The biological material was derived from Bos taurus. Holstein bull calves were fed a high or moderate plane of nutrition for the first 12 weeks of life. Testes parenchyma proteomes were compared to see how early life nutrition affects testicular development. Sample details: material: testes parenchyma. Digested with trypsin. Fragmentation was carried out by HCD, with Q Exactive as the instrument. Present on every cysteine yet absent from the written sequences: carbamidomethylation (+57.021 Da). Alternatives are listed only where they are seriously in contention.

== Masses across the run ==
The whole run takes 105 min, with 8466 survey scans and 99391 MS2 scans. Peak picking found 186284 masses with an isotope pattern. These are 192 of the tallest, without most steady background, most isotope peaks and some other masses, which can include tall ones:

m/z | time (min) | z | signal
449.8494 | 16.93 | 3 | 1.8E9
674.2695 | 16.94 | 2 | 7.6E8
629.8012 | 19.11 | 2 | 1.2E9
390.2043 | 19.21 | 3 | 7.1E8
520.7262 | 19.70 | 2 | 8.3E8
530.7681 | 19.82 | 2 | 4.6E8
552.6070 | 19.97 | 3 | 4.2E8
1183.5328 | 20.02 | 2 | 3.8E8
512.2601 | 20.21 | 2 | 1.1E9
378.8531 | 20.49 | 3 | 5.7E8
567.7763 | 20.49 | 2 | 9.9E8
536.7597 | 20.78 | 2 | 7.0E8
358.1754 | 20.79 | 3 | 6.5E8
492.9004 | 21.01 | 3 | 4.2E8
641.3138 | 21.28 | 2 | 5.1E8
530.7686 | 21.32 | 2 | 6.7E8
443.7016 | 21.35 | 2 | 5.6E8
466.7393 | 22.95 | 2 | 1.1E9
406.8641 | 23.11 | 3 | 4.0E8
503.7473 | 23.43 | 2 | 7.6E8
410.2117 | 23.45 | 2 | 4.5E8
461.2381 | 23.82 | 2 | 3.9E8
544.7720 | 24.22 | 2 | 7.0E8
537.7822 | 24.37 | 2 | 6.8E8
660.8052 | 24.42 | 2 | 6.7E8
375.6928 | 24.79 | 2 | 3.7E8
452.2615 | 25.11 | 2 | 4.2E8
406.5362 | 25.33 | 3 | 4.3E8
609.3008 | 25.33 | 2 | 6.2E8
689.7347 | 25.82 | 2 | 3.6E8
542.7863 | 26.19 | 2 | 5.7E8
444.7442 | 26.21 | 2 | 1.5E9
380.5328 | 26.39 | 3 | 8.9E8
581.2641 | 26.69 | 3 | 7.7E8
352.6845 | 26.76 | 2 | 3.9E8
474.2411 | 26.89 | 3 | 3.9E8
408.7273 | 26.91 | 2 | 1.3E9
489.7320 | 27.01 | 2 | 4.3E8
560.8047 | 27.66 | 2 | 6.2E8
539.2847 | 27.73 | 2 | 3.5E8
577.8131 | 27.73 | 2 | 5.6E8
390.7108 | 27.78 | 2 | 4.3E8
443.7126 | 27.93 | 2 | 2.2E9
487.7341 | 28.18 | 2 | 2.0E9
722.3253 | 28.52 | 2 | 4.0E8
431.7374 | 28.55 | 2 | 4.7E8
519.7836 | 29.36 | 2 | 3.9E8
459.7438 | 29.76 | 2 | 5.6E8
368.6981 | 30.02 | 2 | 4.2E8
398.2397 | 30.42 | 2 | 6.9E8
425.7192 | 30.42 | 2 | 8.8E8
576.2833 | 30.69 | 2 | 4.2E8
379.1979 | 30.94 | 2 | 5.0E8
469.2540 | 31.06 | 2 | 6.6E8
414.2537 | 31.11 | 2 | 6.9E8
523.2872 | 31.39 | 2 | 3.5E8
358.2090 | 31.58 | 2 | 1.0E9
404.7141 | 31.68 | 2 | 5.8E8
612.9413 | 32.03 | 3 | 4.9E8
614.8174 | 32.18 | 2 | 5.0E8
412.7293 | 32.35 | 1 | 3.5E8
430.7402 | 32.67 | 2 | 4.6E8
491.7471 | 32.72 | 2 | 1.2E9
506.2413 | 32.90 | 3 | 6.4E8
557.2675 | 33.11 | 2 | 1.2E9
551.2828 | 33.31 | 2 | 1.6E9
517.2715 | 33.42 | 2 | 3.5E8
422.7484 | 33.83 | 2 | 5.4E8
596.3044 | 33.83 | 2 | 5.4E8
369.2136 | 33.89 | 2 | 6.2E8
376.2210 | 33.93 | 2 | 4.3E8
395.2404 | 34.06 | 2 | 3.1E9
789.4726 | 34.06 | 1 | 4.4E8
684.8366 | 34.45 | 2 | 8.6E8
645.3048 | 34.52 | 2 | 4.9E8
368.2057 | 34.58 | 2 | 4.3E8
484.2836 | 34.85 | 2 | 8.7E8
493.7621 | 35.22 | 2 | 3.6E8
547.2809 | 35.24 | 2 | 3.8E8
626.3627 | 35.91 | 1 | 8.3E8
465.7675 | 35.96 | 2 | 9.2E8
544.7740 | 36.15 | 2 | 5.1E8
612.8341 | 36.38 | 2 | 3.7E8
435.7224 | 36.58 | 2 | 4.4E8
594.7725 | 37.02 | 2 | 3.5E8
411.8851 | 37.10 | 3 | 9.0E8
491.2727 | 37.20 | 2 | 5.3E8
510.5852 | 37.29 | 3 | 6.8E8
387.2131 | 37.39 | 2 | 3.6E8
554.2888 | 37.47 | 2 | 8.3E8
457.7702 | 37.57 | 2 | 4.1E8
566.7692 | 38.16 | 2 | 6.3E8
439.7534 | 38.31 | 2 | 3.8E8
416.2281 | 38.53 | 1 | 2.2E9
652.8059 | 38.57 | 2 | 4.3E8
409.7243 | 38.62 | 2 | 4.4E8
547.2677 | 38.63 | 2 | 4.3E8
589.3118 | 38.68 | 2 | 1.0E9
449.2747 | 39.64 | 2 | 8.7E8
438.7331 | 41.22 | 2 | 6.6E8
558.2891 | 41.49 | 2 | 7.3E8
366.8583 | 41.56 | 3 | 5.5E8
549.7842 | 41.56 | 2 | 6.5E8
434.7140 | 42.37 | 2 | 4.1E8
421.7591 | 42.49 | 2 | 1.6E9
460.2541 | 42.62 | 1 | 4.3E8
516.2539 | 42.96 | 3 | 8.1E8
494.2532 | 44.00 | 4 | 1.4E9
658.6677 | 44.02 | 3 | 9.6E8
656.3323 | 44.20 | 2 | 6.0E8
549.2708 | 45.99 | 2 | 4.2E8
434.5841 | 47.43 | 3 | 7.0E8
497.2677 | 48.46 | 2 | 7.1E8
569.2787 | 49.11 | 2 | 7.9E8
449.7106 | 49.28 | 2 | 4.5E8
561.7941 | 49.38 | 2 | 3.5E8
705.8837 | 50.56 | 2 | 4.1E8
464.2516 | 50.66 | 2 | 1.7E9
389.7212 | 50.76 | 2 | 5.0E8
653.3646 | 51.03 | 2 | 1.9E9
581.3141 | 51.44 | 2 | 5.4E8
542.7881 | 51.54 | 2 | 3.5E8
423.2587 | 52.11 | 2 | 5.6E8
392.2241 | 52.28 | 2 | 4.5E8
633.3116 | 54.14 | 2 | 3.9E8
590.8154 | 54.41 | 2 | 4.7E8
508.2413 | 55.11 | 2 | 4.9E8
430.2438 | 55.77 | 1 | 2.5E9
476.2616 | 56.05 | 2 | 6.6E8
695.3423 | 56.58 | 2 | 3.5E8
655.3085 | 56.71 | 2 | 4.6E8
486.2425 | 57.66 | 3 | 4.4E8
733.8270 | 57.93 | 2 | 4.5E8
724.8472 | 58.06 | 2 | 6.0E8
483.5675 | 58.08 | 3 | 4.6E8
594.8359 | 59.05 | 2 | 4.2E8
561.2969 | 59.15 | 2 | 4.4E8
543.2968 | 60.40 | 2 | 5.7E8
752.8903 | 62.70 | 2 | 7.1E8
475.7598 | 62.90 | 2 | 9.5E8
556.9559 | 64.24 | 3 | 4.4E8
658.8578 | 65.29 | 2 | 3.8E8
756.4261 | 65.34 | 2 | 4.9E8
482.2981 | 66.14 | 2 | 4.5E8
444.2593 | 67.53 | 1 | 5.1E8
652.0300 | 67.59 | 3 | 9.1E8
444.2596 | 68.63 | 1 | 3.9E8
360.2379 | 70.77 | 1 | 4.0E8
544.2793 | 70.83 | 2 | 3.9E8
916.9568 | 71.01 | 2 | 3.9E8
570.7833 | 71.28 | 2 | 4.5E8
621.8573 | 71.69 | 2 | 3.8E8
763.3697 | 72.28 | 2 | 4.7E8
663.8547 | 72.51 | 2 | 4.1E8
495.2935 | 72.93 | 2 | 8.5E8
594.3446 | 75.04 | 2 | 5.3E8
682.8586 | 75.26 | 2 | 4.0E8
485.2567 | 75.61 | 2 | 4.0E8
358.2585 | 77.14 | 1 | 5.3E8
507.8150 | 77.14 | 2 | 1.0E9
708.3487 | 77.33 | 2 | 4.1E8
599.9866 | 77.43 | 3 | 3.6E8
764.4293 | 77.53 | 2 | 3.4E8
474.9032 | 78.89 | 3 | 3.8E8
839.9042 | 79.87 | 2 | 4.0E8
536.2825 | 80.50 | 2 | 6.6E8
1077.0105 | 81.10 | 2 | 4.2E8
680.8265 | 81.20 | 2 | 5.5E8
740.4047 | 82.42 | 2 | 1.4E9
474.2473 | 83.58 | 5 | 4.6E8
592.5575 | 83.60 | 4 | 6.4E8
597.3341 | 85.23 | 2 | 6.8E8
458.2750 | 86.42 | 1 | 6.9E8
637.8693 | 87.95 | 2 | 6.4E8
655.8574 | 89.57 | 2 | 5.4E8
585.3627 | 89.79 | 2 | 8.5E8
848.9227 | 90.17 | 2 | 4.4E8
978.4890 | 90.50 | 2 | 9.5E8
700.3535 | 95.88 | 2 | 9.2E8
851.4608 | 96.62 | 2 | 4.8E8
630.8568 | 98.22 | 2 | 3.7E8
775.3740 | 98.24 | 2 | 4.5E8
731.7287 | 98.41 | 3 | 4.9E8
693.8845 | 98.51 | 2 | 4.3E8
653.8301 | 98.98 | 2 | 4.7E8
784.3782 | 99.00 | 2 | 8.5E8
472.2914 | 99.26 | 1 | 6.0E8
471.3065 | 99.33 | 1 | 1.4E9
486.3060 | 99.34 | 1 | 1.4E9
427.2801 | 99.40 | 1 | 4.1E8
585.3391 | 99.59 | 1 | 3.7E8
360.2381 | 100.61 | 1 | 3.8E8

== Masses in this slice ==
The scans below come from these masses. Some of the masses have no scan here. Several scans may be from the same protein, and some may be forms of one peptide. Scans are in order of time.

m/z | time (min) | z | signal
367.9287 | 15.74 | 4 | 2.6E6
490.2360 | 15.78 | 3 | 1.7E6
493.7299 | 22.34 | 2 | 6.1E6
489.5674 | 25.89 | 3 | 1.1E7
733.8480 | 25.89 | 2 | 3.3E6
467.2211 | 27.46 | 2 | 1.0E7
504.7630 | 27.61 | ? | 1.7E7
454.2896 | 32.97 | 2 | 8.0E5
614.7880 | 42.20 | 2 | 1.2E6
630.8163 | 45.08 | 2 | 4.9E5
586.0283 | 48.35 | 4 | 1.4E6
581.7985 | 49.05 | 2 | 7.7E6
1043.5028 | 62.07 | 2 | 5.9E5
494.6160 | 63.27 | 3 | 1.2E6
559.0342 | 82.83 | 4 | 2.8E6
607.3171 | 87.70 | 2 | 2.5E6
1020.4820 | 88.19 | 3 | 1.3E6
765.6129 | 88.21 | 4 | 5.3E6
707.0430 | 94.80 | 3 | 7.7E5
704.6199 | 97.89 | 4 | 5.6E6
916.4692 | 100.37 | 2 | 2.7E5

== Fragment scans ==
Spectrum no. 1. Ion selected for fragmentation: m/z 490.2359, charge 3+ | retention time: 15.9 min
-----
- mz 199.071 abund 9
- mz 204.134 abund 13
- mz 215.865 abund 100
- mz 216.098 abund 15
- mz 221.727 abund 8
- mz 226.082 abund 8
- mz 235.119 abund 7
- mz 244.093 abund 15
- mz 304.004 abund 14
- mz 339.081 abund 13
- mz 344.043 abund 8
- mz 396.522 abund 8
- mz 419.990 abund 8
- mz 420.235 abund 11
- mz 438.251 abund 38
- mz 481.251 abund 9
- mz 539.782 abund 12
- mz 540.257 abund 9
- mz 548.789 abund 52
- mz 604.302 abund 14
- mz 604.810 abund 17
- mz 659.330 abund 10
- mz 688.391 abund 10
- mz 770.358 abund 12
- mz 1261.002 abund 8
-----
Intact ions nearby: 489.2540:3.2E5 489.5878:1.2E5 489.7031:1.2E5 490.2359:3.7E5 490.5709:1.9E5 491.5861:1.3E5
Rank 1: NEEPSSHHIPHGK
Estimated probability: 90%
From: Protein GOLM2 (GOLM2, A2VE10)
Peak identities: 548.79: y10^2; 438.25: y4; 244.09: b2; 216.10: a2; 604.30: y11-H2O^2; 204.13: y2; 539.78: y10-H2O^2; 420.24: y4-H2O; 659.33: internal PSSHHI; 688.39: y6; 226.08: b2-H2O; 235.12: internal PH

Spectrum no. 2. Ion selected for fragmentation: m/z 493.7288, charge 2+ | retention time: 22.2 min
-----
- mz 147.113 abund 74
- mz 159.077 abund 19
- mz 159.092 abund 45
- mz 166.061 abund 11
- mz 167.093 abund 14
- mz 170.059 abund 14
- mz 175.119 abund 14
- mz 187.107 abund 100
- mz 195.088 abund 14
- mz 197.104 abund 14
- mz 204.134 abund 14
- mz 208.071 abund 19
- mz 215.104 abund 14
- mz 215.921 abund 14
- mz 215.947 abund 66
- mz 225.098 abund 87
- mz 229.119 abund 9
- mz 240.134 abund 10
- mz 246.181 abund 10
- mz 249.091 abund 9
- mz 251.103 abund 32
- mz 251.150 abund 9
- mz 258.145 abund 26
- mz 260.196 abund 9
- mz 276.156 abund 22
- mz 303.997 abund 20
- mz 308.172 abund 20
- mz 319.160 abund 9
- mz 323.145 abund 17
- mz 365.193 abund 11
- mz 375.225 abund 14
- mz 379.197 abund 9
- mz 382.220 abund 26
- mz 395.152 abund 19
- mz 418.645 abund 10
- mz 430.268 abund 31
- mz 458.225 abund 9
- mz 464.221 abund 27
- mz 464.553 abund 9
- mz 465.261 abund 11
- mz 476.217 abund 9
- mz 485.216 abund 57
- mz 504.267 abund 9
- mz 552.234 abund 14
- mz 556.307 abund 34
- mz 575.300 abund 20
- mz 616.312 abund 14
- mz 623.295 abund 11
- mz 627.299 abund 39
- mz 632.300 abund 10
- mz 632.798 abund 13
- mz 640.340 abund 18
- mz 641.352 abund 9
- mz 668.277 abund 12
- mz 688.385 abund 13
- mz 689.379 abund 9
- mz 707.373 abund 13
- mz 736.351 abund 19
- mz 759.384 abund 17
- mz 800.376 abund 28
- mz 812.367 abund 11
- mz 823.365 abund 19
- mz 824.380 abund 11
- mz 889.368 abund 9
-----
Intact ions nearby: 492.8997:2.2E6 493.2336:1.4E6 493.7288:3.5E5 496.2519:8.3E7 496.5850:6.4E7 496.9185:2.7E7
Rank 1: YSEIM[Oxidation]AEK
Estimated probability: 25%
From: Deoxynucleotidyltransferase terminal-interacting protein 2 (DNTTIP2, Q0P5H2), if the peptide is right
Peak identities: 147.11: y1; 485.22: precursor-NH3^2; 251.10: b2; 258.15: y2-H2O; 276.16: y2; 736.35: y6; 759.38: y7-CH4SO; 476.22: y4-H2O

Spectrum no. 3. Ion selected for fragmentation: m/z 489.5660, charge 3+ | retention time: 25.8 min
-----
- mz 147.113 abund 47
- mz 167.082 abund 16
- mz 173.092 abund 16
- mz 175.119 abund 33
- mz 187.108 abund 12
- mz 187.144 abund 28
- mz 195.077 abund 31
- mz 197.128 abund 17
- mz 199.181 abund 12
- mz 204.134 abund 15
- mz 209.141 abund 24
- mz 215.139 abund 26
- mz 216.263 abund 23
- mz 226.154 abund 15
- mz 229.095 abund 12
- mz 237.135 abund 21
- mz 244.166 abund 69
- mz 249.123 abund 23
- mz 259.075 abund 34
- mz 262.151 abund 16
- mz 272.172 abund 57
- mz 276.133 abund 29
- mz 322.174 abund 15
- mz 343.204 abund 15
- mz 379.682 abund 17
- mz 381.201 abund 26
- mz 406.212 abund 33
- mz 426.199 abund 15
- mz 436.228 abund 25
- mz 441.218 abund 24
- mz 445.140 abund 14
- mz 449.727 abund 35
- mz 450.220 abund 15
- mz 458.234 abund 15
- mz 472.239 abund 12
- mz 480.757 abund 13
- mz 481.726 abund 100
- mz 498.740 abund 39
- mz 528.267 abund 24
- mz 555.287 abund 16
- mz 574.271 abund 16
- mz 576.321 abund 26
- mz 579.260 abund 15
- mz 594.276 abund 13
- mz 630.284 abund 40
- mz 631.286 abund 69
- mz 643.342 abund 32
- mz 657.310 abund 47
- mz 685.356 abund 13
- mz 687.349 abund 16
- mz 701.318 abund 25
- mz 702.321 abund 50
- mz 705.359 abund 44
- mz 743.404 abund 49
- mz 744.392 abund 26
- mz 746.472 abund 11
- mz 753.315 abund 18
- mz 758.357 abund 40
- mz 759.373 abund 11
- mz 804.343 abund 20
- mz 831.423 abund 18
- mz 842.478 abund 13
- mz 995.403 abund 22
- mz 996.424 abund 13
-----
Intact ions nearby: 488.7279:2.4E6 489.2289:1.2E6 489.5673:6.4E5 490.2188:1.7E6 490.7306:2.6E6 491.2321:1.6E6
Rank 1: GGNELDTDNHAVPK
Estimated probability: 90%
From: Protein GOLM2 (GOLM2, A2VE10)
Peak identities: 244.17: y2; 147.11: y1; 498.74: y9^2; 555.29: y10^2; 226.15: y2-H2O; 229.10: b3

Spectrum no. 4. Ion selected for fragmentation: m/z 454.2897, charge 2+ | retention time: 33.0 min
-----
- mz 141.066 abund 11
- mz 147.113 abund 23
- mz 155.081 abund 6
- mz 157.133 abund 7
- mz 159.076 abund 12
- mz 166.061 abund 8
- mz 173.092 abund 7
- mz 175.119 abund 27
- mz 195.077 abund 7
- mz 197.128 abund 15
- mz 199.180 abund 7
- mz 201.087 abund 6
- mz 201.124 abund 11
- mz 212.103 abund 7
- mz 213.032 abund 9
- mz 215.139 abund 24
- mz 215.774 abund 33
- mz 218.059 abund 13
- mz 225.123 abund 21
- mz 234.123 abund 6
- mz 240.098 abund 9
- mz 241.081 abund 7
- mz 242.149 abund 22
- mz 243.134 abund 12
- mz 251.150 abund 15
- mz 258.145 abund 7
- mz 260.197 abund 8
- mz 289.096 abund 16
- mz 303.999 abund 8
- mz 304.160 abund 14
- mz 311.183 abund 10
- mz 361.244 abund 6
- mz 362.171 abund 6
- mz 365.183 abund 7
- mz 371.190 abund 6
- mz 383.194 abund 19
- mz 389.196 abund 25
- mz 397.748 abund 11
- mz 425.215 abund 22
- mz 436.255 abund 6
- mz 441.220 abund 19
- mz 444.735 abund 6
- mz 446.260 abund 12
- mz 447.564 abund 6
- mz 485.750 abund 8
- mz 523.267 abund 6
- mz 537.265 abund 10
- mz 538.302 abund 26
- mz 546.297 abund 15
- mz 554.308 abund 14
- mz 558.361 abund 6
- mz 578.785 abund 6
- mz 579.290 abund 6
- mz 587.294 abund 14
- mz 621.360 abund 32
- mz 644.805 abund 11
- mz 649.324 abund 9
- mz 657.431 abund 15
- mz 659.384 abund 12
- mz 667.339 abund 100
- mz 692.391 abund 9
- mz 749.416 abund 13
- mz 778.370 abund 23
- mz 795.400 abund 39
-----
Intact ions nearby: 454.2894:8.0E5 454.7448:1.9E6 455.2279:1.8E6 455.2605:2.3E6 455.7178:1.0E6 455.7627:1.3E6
Rank 1: IHVVLAQK
Estimated probability: 90%
From: Mini-chromosome maintenance complex-binding protein (MCMBP, A5PJM5)
Peak identities: 147.11: y1; 251.15: b2; 657.43: y6; 397.75: y7^2; 258.15: y2-NH3; 558.36: y5
Probable co-eluting peptide: CGAPYTLK (2+, m/z 455.23): 218.06: b2; 260.20: y2; 289.10: b3; 361.24: y3; 621.36: y5; 749.42: y7

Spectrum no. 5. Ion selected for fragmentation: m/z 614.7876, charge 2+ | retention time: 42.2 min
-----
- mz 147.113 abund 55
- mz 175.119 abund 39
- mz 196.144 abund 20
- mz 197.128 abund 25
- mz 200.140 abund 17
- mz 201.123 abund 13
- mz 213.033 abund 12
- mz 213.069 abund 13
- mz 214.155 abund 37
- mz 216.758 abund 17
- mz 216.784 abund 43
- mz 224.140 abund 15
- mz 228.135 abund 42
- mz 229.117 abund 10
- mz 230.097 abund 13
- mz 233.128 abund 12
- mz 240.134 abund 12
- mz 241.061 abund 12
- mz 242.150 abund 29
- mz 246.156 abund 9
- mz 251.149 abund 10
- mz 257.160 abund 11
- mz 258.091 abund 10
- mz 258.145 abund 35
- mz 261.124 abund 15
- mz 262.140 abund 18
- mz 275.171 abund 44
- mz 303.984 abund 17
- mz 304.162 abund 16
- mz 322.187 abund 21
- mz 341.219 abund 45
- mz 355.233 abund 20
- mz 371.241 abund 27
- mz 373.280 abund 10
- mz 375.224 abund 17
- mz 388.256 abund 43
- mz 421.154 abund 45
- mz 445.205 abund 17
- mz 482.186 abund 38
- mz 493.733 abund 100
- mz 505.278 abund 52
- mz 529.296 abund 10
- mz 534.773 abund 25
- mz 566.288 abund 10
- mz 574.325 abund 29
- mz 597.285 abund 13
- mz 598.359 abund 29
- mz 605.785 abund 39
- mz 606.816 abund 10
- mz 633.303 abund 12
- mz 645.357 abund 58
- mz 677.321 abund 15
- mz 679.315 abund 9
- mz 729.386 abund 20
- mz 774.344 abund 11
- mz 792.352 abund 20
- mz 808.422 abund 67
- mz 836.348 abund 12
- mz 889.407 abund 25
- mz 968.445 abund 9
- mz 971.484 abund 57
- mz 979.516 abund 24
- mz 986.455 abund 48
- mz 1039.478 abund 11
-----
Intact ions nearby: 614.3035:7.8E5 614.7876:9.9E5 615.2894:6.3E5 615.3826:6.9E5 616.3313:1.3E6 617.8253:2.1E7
Rank 1: CPYYAAQLDK
Estimated probability: 99%
From: heme oxygenase (biliverdin-producing) (HMOX2, F1MTY9)
Peak identities: 808.42: y7; 645.36: y6; 971.48: y8; 147.11: y1; 421.15: b3; 605.79: precursor-H2O^2; 574.33: y5; 534.77: y9^2; 262.14: y2; 375.22: y3; 230.10: a2; 836.35: b7-H2O; 258.09: b2

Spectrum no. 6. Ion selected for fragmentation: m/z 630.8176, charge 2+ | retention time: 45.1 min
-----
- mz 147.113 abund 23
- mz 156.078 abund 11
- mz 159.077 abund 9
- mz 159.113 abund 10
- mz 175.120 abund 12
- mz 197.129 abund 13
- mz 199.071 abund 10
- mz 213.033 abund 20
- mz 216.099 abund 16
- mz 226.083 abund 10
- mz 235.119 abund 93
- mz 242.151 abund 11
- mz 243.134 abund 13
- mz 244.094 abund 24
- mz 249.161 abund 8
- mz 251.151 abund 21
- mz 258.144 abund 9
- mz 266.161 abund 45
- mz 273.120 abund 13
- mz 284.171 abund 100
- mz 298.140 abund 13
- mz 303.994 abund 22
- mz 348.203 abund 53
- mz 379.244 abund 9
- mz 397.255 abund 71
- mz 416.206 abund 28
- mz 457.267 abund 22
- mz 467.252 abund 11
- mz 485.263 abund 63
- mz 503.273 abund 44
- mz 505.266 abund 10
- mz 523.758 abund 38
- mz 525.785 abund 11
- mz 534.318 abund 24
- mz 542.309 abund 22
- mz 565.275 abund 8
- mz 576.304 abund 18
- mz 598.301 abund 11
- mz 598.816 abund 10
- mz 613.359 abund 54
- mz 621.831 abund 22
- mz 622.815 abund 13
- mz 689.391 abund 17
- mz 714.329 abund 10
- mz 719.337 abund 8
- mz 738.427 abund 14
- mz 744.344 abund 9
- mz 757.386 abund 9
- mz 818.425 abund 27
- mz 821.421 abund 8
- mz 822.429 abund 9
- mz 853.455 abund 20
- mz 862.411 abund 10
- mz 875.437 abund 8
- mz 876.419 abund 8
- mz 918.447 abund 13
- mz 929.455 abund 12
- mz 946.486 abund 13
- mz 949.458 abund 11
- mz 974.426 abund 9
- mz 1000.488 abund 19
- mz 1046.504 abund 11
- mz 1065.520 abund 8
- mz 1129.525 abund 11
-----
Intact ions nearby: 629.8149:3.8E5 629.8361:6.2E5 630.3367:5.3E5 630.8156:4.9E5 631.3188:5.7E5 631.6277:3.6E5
Rank 1: TGNIRPVDM[Oxidation]EI
Estimated probability: 90%
From: Growth arrest-specific protein 7 (GAS7, A0A3Q1M5P1)
Peak identities: 542.31: b5; 853.46: b8; 1000.49: b9; 738.43: b7; 243.13: y2-H2O; 273.12: b3; 1129.53: b10; 598.82: precursor-CH4SO^2; 159.08: b2; 565.28: b10^2; 719.34: y6; 875.44: y7

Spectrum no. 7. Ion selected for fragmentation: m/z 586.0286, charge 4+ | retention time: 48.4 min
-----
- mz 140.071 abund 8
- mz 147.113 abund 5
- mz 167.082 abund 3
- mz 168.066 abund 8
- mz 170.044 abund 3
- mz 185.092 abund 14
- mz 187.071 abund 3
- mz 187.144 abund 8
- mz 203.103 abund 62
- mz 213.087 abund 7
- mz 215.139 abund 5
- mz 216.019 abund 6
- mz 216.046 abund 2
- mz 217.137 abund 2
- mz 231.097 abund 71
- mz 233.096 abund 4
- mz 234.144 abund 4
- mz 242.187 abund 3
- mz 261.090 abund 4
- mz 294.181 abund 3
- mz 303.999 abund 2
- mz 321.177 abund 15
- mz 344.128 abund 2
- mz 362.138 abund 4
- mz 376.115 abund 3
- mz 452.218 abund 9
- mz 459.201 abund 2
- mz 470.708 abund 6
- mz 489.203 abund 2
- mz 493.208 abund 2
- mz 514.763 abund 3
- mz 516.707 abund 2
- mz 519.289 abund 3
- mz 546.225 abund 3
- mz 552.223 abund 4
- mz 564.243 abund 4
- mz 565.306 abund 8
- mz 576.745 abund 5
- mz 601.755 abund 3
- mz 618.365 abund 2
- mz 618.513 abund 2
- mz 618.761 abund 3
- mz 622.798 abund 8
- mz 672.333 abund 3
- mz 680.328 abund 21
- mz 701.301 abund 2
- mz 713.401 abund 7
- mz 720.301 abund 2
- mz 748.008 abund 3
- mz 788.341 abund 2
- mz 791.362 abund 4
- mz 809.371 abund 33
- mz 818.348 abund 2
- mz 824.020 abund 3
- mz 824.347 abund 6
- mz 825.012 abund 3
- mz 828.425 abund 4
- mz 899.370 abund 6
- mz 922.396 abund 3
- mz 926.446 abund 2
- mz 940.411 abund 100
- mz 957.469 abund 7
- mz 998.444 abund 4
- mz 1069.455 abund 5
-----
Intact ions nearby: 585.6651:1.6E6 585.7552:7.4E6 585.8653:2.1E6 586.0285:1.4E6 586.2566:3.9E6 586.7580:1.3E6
Rank 1: VSESHTEEVVSEADSHVSGISR
Estimated probability: 90%
From: Deoxynucleotidyltransferase terminal-interacting protein 2 (DNTTIP2, Q0P5H2)
Peak identities: 622.80: y12^2; 957.47: y9; 899.37: b8; 998.44: b9; 748.01: y21^3; 519.29: y5; 672.33: y13^2; 514.76: y10^2; 618.37: y6
Probable co-eluting peptide: TEMEDLMSSK (2+, m/z 585.76): 147.11: y1; 231.10: b2; 234.14: y2; 321.18: y3; 362.14: b3; 452.22: y4; 565.31: y5; 680.33: y6; 809.37: y7; 940.41: y8; 1069.46: y9

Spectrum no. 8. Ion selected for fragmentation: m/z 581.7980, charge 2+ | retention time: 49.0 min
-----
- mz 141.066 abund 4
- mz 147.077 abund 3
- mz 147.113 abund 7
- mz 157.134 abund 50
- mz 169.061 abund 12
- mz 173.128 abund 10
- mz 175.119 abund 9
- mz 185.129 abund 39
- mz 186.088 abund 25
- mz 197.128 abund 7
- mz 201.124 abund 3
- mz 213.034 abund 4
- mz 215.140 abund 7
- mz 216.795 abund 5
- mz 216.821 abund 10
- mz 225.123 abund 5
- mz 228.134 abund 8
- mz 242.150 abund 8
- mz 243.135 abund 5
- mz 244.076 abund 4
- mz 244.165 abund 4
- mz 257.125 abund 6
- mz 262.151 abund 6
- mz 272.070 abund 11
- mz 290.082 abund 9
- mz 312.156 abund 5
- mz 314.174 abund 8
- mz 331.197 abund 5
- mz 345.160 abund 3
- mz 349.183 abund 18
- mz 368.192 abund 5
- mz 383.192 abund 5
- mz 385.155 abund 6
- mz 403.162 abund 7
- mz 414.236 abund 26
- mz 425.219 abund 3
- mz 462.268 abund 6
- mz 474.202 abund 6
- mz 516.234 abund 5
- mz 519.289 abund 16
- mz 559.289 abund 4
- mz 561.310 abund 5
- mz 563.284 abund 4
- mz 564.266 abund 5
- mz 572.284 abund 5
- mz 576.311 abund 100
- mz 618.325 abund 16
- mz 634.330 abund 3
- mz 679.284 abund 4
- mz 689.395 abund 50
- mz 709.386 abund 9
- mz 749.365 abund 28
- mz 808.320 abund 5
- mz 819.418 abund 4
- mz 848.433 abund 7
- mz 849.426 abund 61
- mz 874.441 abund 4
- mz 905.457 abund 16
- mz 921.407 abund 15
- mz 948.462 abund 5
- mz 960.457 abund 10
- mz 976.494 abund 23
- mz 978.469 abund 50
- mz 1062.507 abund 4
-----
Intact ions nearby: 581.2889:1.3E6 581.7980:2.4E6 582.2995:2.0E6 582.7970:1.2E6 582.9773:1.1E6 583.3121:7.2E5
Rank 1: ALECIGGISSR
Estimated probability: 99%
From: Ig heavy chain variable region (A0A6B9SE50)
Peak identities: 576.31: y6; 849.43: y8; 978.47: y9; 689.40: y7; 157.13: a2; 185.13: b2; 349.18: y3; 519.29: y5; 272.07: internal EC-H2O; 173.13: internal IS-CO; 960.46: y9-H2O; 175.12: y1; 290.08: internal EC; 314.17: b3; 228.13: internal IGG; 215.14: internal LE-CO; 403.16: internal LEC; 462.27: y4; 474.20: b4; 262.15: y2; 385.16: internal LEC-H2O; 225.12: internal LE-H2O; 243.14: internal LE; 559.29: y6-NH3; 201.12: internal IS; 425.22: y8^2
Probable co-eluting peptide: GQAGVM[Oxidation]GFPGPK (2+, m/z 581.29): 147.11: y1; 186.09: b2; 244.17: y2; 257.13: b3; 749.37: y7; 848.43: y8; 905.46: y9; 976.49: y10

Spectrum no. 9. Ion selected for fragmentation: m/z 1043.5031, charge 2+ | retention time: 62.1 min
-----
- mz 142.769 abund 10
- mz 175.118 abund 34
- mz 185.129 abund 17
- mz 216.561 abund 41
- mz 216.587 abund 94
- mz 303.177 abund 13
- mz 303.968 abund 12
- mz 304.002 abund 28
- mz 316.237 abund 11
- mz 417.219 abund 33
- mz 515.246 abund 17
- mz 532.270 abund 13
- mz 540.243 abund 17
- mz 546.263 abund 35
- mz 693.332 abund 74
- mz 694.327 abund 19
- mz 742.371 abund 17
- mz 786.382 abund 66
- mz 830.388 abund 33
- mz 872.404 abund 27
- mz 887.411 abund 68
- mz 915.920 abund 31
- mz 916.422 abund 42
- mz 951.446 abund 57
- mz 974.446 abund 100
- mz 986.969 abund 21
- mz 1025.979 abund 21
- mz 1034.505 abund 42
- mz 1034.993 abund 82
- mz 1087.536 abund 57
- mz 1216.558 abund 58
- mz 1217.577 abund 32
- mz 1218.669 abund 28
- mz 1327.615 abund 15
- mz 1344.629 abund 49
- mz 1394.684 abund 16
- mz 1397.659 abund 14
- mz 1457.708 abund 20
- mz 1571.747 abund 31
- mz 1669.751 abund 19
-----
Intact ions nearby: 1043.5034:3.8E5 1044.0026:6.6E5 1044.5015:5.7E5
Rank 1: LAASGDGGLQELSGHFENQR
Estimated probability: 99%
From: Drebrin (DBN1, A0A3S5ZP47)
Peak identities: 974.45: y8; 1034.99: precursor-NH3^2; 693.33: y5; 887.41: y7; 786.38: y14^2; 1216.56: y10; 1087.54: y9; 951.45: y18^2; 1344.63: y11; 916.42: y17^2 M+1; 1034.51: precursor-H2O^2; 546.26: y4; 175.12: y1; 830.39: y6; 417.22: y3; 915.92: y17^2; 1571.75: y14; 872.40: y16^2; 986.97: y19^2; 1457.71: y12; 185.13: b2; 742.37: b9; 515.25: b6; 1327.62: y11-NH3; 303.18: y2

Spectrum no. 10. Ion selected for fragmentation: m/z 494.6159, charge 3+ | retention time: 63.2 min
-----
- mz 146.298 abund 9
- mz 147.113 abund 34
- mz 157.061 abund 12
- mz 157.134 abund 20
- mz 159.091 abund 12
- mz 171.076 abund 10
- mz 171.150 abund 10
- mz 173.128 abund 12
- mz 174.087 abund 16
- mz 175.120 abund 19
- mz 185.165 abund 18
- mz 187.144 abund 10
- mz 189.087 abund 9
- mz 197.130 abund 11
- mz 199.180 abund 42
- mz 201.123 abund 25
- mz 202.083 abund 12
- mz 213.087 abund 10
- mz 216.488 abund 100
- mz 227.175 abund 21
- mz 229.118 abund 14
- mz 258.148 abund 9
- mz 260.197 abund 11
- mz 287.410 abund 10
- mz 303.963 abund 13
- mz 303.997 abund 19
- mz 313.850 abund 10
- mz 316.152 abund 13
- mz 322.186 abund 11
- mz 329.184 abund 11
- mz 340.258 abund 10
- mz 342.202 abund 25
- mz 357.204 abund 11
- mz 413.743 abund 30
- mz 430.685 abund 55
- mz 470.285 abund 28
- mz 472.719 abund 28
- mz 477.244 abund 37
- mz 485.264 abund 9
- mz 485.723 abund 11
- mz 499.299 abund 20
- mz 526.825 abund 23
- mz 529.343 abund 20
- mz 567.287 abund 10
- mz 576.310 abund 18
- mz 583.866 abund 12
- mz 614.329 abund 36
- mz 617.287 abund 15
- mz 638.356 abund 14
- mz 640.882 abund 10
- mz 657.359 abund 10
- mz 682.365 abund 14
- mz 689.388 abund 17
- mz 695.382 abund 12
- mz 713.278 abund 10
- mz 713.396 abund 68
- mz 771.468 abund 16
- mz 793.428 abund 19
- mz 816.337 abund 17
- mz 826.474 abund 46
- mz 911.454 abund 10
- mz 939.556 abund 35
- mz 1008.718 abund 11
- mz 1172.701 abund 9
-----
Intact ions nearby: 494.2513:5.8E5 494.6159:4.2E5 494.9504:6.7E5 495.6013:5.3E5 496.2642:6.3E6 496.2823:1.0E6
Rank 1: NSDLLLLVDSHKK
Estimated probability: 99%
From: Protein GOLM2 (GOLM2, A2VE10)
Peak identities: 713.40: y6; 826.47: y7; 614.33: y5; 939.56: y8; 147.11: y1; 413.74: y7^2; 470.29: y8^2; 342.20: internal DLL; 526.83: y9^2; 499.30: y4; 174.09: a2; 638.36: b6-H2O; 316.15: internal SDL; 695.38: y6-H2O; 202.08: b2; 357.20: y6^2; 640.88: y11^2; 340.26: internal LLL

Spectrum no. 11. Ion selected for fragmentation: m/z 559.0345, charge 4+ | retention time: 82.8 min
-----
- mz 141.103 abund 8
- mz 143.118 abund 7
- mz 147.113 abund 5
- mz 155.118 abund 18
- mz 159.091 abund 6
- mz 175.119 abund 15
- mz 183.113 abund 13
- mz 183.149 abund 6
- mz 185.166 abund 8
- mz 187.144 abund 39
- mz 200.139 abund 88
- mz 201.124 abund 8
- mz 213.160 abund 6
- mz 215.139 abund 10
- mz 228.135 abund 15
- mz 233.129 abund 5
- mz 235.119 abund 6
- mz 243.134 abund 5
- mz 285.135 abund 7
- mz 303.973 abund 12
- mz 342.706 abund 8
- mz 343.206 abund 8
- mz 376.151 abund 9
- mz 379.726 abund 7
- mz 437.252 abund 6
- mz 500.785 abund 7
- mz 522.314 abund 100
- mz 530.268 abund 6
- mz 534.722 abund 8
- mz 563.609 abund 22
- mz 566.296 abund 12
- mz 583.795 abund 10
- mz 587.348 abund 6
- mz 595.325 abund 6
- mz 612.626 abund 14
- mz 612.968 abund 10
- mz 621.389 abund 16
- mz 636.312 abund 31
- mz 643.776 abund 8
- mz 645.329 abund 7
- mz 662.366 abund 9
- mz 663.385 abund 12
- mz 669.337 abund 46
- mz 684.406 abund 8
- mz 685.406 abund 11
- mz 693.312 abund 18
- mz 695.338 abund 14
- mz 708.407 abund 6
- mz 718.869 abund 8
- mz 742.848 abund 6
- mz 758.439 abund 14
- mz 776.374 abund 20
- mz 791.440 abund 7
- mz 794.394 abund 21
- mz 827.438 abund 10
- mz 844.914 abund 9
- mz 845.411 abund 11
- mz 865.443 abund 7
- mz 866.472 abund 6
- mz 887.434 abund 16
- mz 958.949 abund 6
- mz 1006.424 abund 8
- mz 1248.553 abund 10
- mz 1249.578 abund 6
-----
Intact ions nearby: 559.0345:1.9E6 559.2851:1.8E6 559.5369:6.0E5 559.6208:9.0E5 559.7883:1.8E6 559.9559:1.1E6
Rank 1: NIVAFHDFSSDLEHVPHLR
Estimated probability: 99%
From: Prolargin (PRELP, Q9GKN8)
Peak identities: 522.31: y4; 200.14: a2; 669.34: y17^3; 636.31: y16^3; 563.61: y14^3; 776.37: y13^2; 621.39: y5; 228.14: b2; 175.12: y1; 612.63: y15^3; 758.44: y6; 845.41: y14^2 M+1; 215.14: internal LE-CO; 844.91: y14^2; 185.17: internal IV-CO; 718.87: y12^2; 379.73: y6^2; 285.14: internal FH; 500.79: y8^2; 645.33: y11^2; 235.12: internal PH; 213.16: internal IV; 243.13: internal LE

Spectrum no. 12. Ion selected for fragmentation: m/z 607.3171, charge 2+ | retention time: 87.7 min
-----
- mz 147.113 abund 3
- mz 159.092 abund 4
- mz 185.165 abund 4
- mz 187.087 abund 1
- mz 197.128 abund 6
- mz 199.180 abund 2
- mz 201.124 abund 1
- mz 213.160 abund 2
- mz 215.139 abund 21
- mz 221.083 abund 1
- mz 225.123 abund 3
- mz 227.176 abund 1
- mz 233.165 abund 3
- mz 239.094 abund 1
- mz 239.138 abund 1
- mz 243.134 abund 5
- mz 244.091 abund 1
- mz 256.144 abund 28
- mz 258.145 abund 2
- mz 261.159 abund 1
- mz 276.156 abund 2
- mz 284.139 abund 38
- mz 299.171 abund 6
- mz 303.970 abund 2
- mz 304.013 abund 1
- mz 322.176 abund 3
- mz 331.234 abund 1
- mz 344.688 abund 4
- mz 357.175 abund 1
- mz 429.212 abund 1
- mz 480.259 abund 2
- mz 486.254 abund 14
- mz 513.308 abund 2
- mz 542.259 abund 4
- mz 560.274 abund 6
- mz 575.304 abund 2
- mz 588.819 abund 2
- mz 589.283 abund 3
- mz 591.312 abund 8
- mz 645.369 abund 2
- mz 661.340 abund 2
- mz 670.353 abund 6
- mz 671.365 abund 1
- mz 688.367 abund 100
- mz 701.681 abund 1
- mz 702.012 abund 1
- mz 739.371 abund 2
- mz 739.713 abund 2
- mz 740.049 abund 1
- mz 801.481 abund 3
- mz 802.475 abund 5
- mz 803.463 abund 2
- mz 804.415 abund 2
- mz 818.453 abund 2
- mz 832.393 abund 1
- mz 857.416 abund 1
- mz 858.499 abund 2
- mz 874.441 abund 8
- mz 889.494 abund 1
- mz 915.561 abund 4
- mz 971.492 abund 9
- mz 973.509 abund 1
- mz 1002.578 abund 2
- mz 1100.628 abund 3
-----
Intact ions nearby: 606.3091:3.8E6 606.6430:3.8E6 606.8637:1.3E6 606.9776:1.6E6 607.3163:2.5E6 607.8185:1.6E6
Rank 1: ELPWPPAFEK
Estimated probability: 99%
From: Dipeptidyl peptidase 3 (DPP3, A0AAA9T7D8)
Peak identities: 688.37: y6; 284.14: internal PW; 256.14: internal PW-CO; 215.14: a2; 486.25: y8^2; 971.49: y8; 874.44: y7; 591.31: y5; 670.35: y6-H2O; 243.13: b2; 344.69: y6^2; 159.09: imm W; 542.26: internal PPAFE; 147.11: y1; 322.18: b3-H2O; 225.12: b2-H2O; 276.16: y2; 258.15: y2-H2O; 429.21: y7-NH3^2; 857.42: y7-NH3

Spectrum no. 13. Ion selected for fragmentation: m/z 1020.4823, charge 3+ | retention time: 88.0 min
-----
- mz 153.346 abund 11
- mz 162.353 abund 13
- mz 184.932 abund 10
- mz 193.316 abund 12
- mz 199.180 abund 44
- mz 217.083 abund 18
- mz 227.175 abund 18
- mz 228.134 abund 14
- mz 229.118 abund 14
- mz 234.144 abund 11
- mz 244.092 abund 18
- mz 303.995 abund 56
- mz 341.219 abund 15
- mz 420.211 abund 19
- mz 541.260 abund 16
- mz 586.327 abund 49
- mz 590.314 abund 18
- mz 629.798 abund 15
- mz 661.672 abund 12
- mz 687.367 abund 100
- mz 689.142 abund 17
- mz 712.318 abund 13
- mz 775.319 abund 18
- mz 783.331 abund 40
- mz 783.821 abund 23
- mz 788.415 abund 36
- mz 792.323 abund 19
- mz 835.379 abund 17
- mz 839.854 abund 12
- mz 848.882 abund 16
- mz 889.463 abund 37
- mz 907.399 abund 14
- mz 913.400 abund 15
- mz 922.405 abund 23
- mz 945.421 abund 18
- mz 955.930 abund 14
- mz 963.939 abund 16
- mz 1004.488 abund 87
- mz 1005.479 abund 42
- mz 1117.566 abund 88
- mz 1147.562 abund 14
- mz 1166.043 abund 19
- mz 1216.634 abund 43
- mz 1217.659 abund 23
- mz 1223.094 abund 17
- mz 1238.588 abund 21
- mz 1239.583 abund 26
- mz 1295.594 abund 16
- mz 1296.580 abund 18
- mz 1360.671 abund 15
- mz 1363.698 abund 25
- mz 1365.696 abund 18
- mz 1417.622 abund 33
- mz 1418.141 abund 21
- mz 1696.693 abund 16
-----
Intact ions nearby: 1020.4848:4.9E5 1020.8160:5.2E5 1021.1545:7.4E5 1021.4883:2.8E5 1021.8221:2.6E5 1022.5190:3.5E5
Rank 1: ESLNGDSENLSHDNALFVIDTTPGLSADK
Estimated probability: 90%
From: Deoxynucleotidyltransferase terminal-interacting protein 2 (DNTTIP2, Q0P5H2)
Peak identities: 687.37: y7; 1117.57: y11; 1004.49: y10; 1216.63: y12; 783.33: b15-H2O^2; 889.46: y9; 788.42: y8; 1363.70: y13; 922.41: b17^2; 783.82: b15-NH3^2; 420.21: y4; 792.32: b15^2; 217.08: b2; 590.31: y6; 244.09: internal EN; 848.88: b16^2; 541.26: internal PGLSAD; 913.40: b17-H2O^2; 229.12: internal ID; 228.13: internal LN; 839.85: b16-H2O^2

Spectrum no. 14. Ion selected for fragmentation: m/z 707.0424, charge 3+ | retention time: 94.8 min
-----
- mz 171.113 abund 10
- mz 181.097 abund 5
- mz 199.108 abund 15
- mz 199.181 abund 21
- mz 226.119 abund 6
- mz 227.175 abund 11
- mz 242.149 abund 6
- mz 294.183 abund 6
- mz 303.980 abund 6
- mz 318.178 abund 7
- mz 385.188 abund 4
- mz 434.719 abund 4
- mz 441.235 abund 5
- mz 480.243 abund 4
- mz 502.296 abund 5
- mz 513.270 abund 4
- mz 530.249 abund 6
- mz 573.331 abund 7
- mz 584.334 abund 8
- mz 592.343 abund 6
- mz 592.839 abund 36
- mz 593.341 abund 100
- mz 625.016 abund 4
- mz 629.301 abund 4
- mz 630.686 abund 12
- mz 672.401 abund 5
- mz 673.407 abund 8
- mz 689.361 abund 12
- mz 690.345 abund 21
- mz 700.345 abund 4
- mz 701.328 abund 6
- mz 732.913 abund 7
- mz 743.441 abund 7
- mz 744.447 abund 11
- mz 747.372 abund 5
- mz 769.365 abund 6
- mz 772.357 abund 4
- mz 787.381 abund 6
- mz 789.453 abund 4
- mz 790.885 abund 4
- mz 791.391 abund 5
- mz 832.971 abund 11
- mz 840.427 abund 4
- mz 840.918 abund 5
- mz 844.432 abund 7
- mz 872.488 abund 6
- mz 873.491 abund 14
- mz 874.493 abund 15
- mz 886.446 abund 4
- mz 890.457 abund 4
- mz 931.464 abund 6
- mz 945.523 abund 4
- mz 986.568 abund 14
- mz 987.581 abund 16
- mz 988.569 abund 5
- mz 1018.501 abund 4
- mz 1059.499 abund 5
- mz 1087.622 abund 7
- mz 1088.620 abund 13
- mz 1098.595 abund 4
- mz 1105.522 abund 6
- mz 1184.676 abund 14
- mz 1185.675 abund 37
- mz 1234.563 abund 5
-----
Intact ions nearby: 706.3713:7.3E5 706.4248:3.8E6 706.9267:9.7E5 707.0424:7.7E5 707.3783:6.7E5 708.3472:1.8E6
Rank 1: NDPQSITADDLHQLLIVAR
Estimated probability: 60%
From: Mini-chromosome maintenance complex-binding protein (MCMBP, A5PJM5), if the peptide is right
Peak identities: 630.69: y17^3; 832.97: y15^2; 732.91: y13^2; 945.52: y17^2; 789.45: y14^2
Probable co-eluting peptide: HTFSGVASVESSSGEAFHVGK (3+, m/z 707.34): 629.30: b6; 700.35: b7; 844.43: y8; 886.45: b9; 931.46: y9; 1018.50: y10; 1105.52: y11; 1234.56: y12

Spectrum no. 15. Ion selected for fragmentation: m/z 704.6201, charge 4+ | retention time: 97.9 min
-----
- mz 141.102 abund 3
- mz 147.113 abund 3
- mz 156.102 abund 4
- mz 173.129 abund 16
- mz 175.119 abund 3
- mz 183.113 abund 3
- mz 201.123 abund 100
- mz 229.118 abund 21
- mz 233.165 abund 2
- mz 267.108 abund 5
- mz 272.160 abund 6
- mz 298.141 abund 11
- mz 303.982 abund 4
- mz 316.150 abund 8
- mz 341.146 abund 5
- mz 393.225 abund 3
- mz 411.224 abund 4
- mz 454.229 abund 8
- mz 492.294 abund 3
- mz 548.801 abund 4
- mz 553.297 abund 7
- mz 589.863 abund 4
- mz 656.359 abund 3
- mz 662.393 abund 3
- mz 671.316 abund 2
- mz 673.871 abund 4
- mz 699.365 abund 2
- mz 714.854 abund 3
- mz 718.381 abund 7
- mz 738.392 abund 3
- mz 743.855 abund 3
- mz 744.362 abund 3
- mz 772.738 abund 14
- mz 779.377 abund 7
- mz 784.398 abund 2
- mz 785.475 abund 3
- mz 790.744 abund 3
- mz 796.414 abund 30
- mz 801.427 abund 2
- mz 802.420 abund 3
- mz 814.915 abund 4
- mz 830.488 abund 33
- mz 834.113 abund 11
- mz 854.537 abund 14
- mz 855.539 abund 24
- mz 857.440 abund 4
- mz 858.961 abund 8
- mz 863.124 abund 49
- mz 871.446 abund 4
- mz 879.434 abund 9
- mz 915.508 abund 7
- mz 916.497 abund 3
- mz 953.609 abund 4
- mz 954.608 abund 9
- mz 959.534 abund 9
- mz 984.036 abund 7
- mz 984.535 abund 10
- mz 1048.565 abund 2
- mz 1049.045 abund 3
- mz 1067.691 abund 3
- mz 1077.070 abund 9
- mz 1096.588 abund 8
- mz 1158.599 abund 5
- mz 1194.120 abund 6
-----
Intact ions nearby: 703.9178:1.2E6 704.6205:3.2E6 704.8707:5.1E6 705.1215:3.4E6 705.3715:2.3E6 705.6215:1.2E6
Rank 1: DISIAYGEHLLQEHLHEPAGLVFAR
Estimated probability: 99%
From: Elongator complex protein 1 (ELP1, A0A3Q1M6R3)
Peak identities: 201.12: a2; 863.12: y23^3; 830.49: y8; 796.41: y21^3; 229.12: b2; 772.74: y20^3; 298.14: b3-H2O; 834.11: y22^3; 984.54: y17^2 M+1; 959.53: y9; 1077.07: y19^2; 316.15: b3; 1096.59: y10; 858.96: y15^2; 915.51: y16^2; 718.38: y19^3; 984.04: y17^2; 272.16: internal SIA; 1194.12: y21^2; 1158.60: y20^2; 267.11: internal EH; 411.22: b4-H2O; 548.80: y10^2; 673.87: y12^2; 857.44: b23^3; 802.42: y14^2; 393.23: y3; 656.36: y17^3; 662.39: y6; 175.12: y1; 492.29: y4; 738.39: y13^2; 1048.57: y18^2; 699.37: y18^3
Probable co-eluting peptide: DPQLVPILIEAAK (2+, m/z 703.92): 147.11: y1; 341.15: b3; 454.23: b4; 553.30: b5; 854.54: y8; 953.61: y9

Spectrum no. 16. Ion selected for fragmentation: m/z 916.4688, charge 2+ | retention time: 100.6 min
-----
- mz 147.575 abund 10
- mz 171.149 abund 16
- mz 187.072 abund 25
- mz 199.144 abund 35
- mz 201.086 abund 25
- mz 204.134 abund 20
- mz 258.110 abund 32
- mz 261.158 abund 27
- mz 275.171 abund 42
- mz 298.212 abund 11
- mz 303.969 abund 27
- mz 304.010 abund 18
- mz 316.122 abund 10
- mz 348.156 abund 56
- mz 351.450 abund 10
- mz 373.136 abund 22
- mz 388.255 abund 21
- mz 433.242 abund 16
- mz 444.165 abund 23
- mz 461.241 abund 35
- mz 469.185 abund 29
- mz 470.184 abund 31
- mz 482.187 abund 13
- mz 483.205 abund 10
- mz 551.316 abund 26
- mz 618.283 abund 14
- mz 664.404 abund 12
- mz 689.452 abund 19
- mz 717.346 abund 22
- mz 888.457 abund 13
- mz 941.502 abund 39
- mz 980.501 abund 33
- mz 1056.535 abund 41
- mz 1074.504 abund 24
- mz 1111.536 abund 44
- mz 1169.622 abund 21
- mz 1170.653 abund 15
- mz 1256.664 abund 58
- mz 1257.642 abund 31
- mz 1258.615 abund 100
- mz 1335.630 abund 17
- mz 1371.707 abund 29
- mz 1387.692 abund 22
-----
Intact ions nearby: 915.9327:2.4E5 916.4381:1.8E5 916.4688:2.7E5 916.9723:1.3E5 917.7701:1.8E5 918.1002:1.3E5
Rank 1: AEFLIFMNTELGAFTK
Estimated probability: 90%
From: Protein S100 (S100A11, A0ABI0NLF3)
Peak identities: 1258.62: y11; 348.16: b3; 1111.54: y10; 461.24: b4; 980.50: y9; 1371.71: y12; 201.09: b2; 433.24: a4
Probable co-eluting peptide: GEADAMSLDGGYLYIAGK (2+, m/z 915.93): 187.07: b2; 204.13: y2; 258.11: b3; 275.17: y3; 373.14: b4; 388.26: y4; 551.32: y5; 664.40: y6; 1056.54: y10; 1169.62: y11; 1387.69: y13

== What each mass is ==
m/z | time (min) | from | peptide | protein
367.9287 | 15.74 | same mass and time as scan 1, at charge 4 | NEEPSSHHIPHGK | GOLM2
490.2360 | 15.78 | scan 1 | NEEPSSHHIPHGK | GOLM2
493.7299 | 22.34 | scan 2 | YSEIM[Oxidation]AEK (only a guess) | DNTTIP2, if the peptide is right
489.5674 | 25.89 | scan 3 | GGNELDTDNHAVPK | GOLM2
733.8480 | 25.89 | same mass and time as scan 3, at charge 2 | GGNELDTDNHAVPK | GOLM2
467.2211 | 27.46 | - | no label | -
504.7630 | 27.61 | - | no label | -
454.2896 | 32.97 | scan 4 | IHVVLAQK | MCMBP
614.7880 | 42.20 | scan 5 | CPYYAAQLDK | HMOX2
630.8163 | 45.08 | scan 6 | TGNIRPVDM[Oxidation]EI | GAS7
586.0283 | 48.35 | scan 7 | VSESHTEEVVSEADSHVSGISR | DNTTIP2
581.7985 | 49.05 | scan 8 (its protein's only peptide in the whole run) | ALECIGGISSR | Ig heavy chain variable region (A0A6B9SE50) (rests on one peptide)
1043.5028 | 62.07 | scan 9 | LAASGDGGLQELSGHFENQR | DBN1
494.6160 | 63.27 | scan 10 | NSDLLLLVDSHKK | GOLM2
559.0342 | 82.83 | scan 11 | NIVAFHDFSSDLEHVPHLR | PRELP
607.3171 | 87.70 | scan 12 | ELPWPPAFEK | DPP3
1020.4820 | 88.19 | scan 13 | ESLNGDSENLSHDNALFVIDTTPGLSADK | DNTTIP2
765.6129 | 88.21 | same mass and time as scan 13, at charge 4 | ESLNGDSENLSHDNALFVIDTTPGLSADK | DNTTIP2
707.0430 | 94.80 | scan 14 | NDPQSITADDLHQLLIVAR (uncertain) | MCMBP, if the peptide is right
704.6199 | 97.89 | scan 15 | DISIAYGEHLLQEHLHEPAGLVFAR | ELP1
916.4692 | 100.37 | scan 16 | AEFLIFMNTELGAFTK | S100A11

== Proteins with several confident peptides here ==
- Scans 1, 3 and 10: 3 peptides of Protein GOLM2 (GOLM2, A2VE10). These scans cover residues 67-79, 202-215 and 228-240 of its 380 residues.
- Scans 7 and 13: 2 peptides of Deoxynucleotidyltransferase terminal-interacting protein 2 (DNTTIP2, Q0P5H2). These scans cover residues 129-150 and 483-511 of its 766 residues. Scan 2 may belong here too.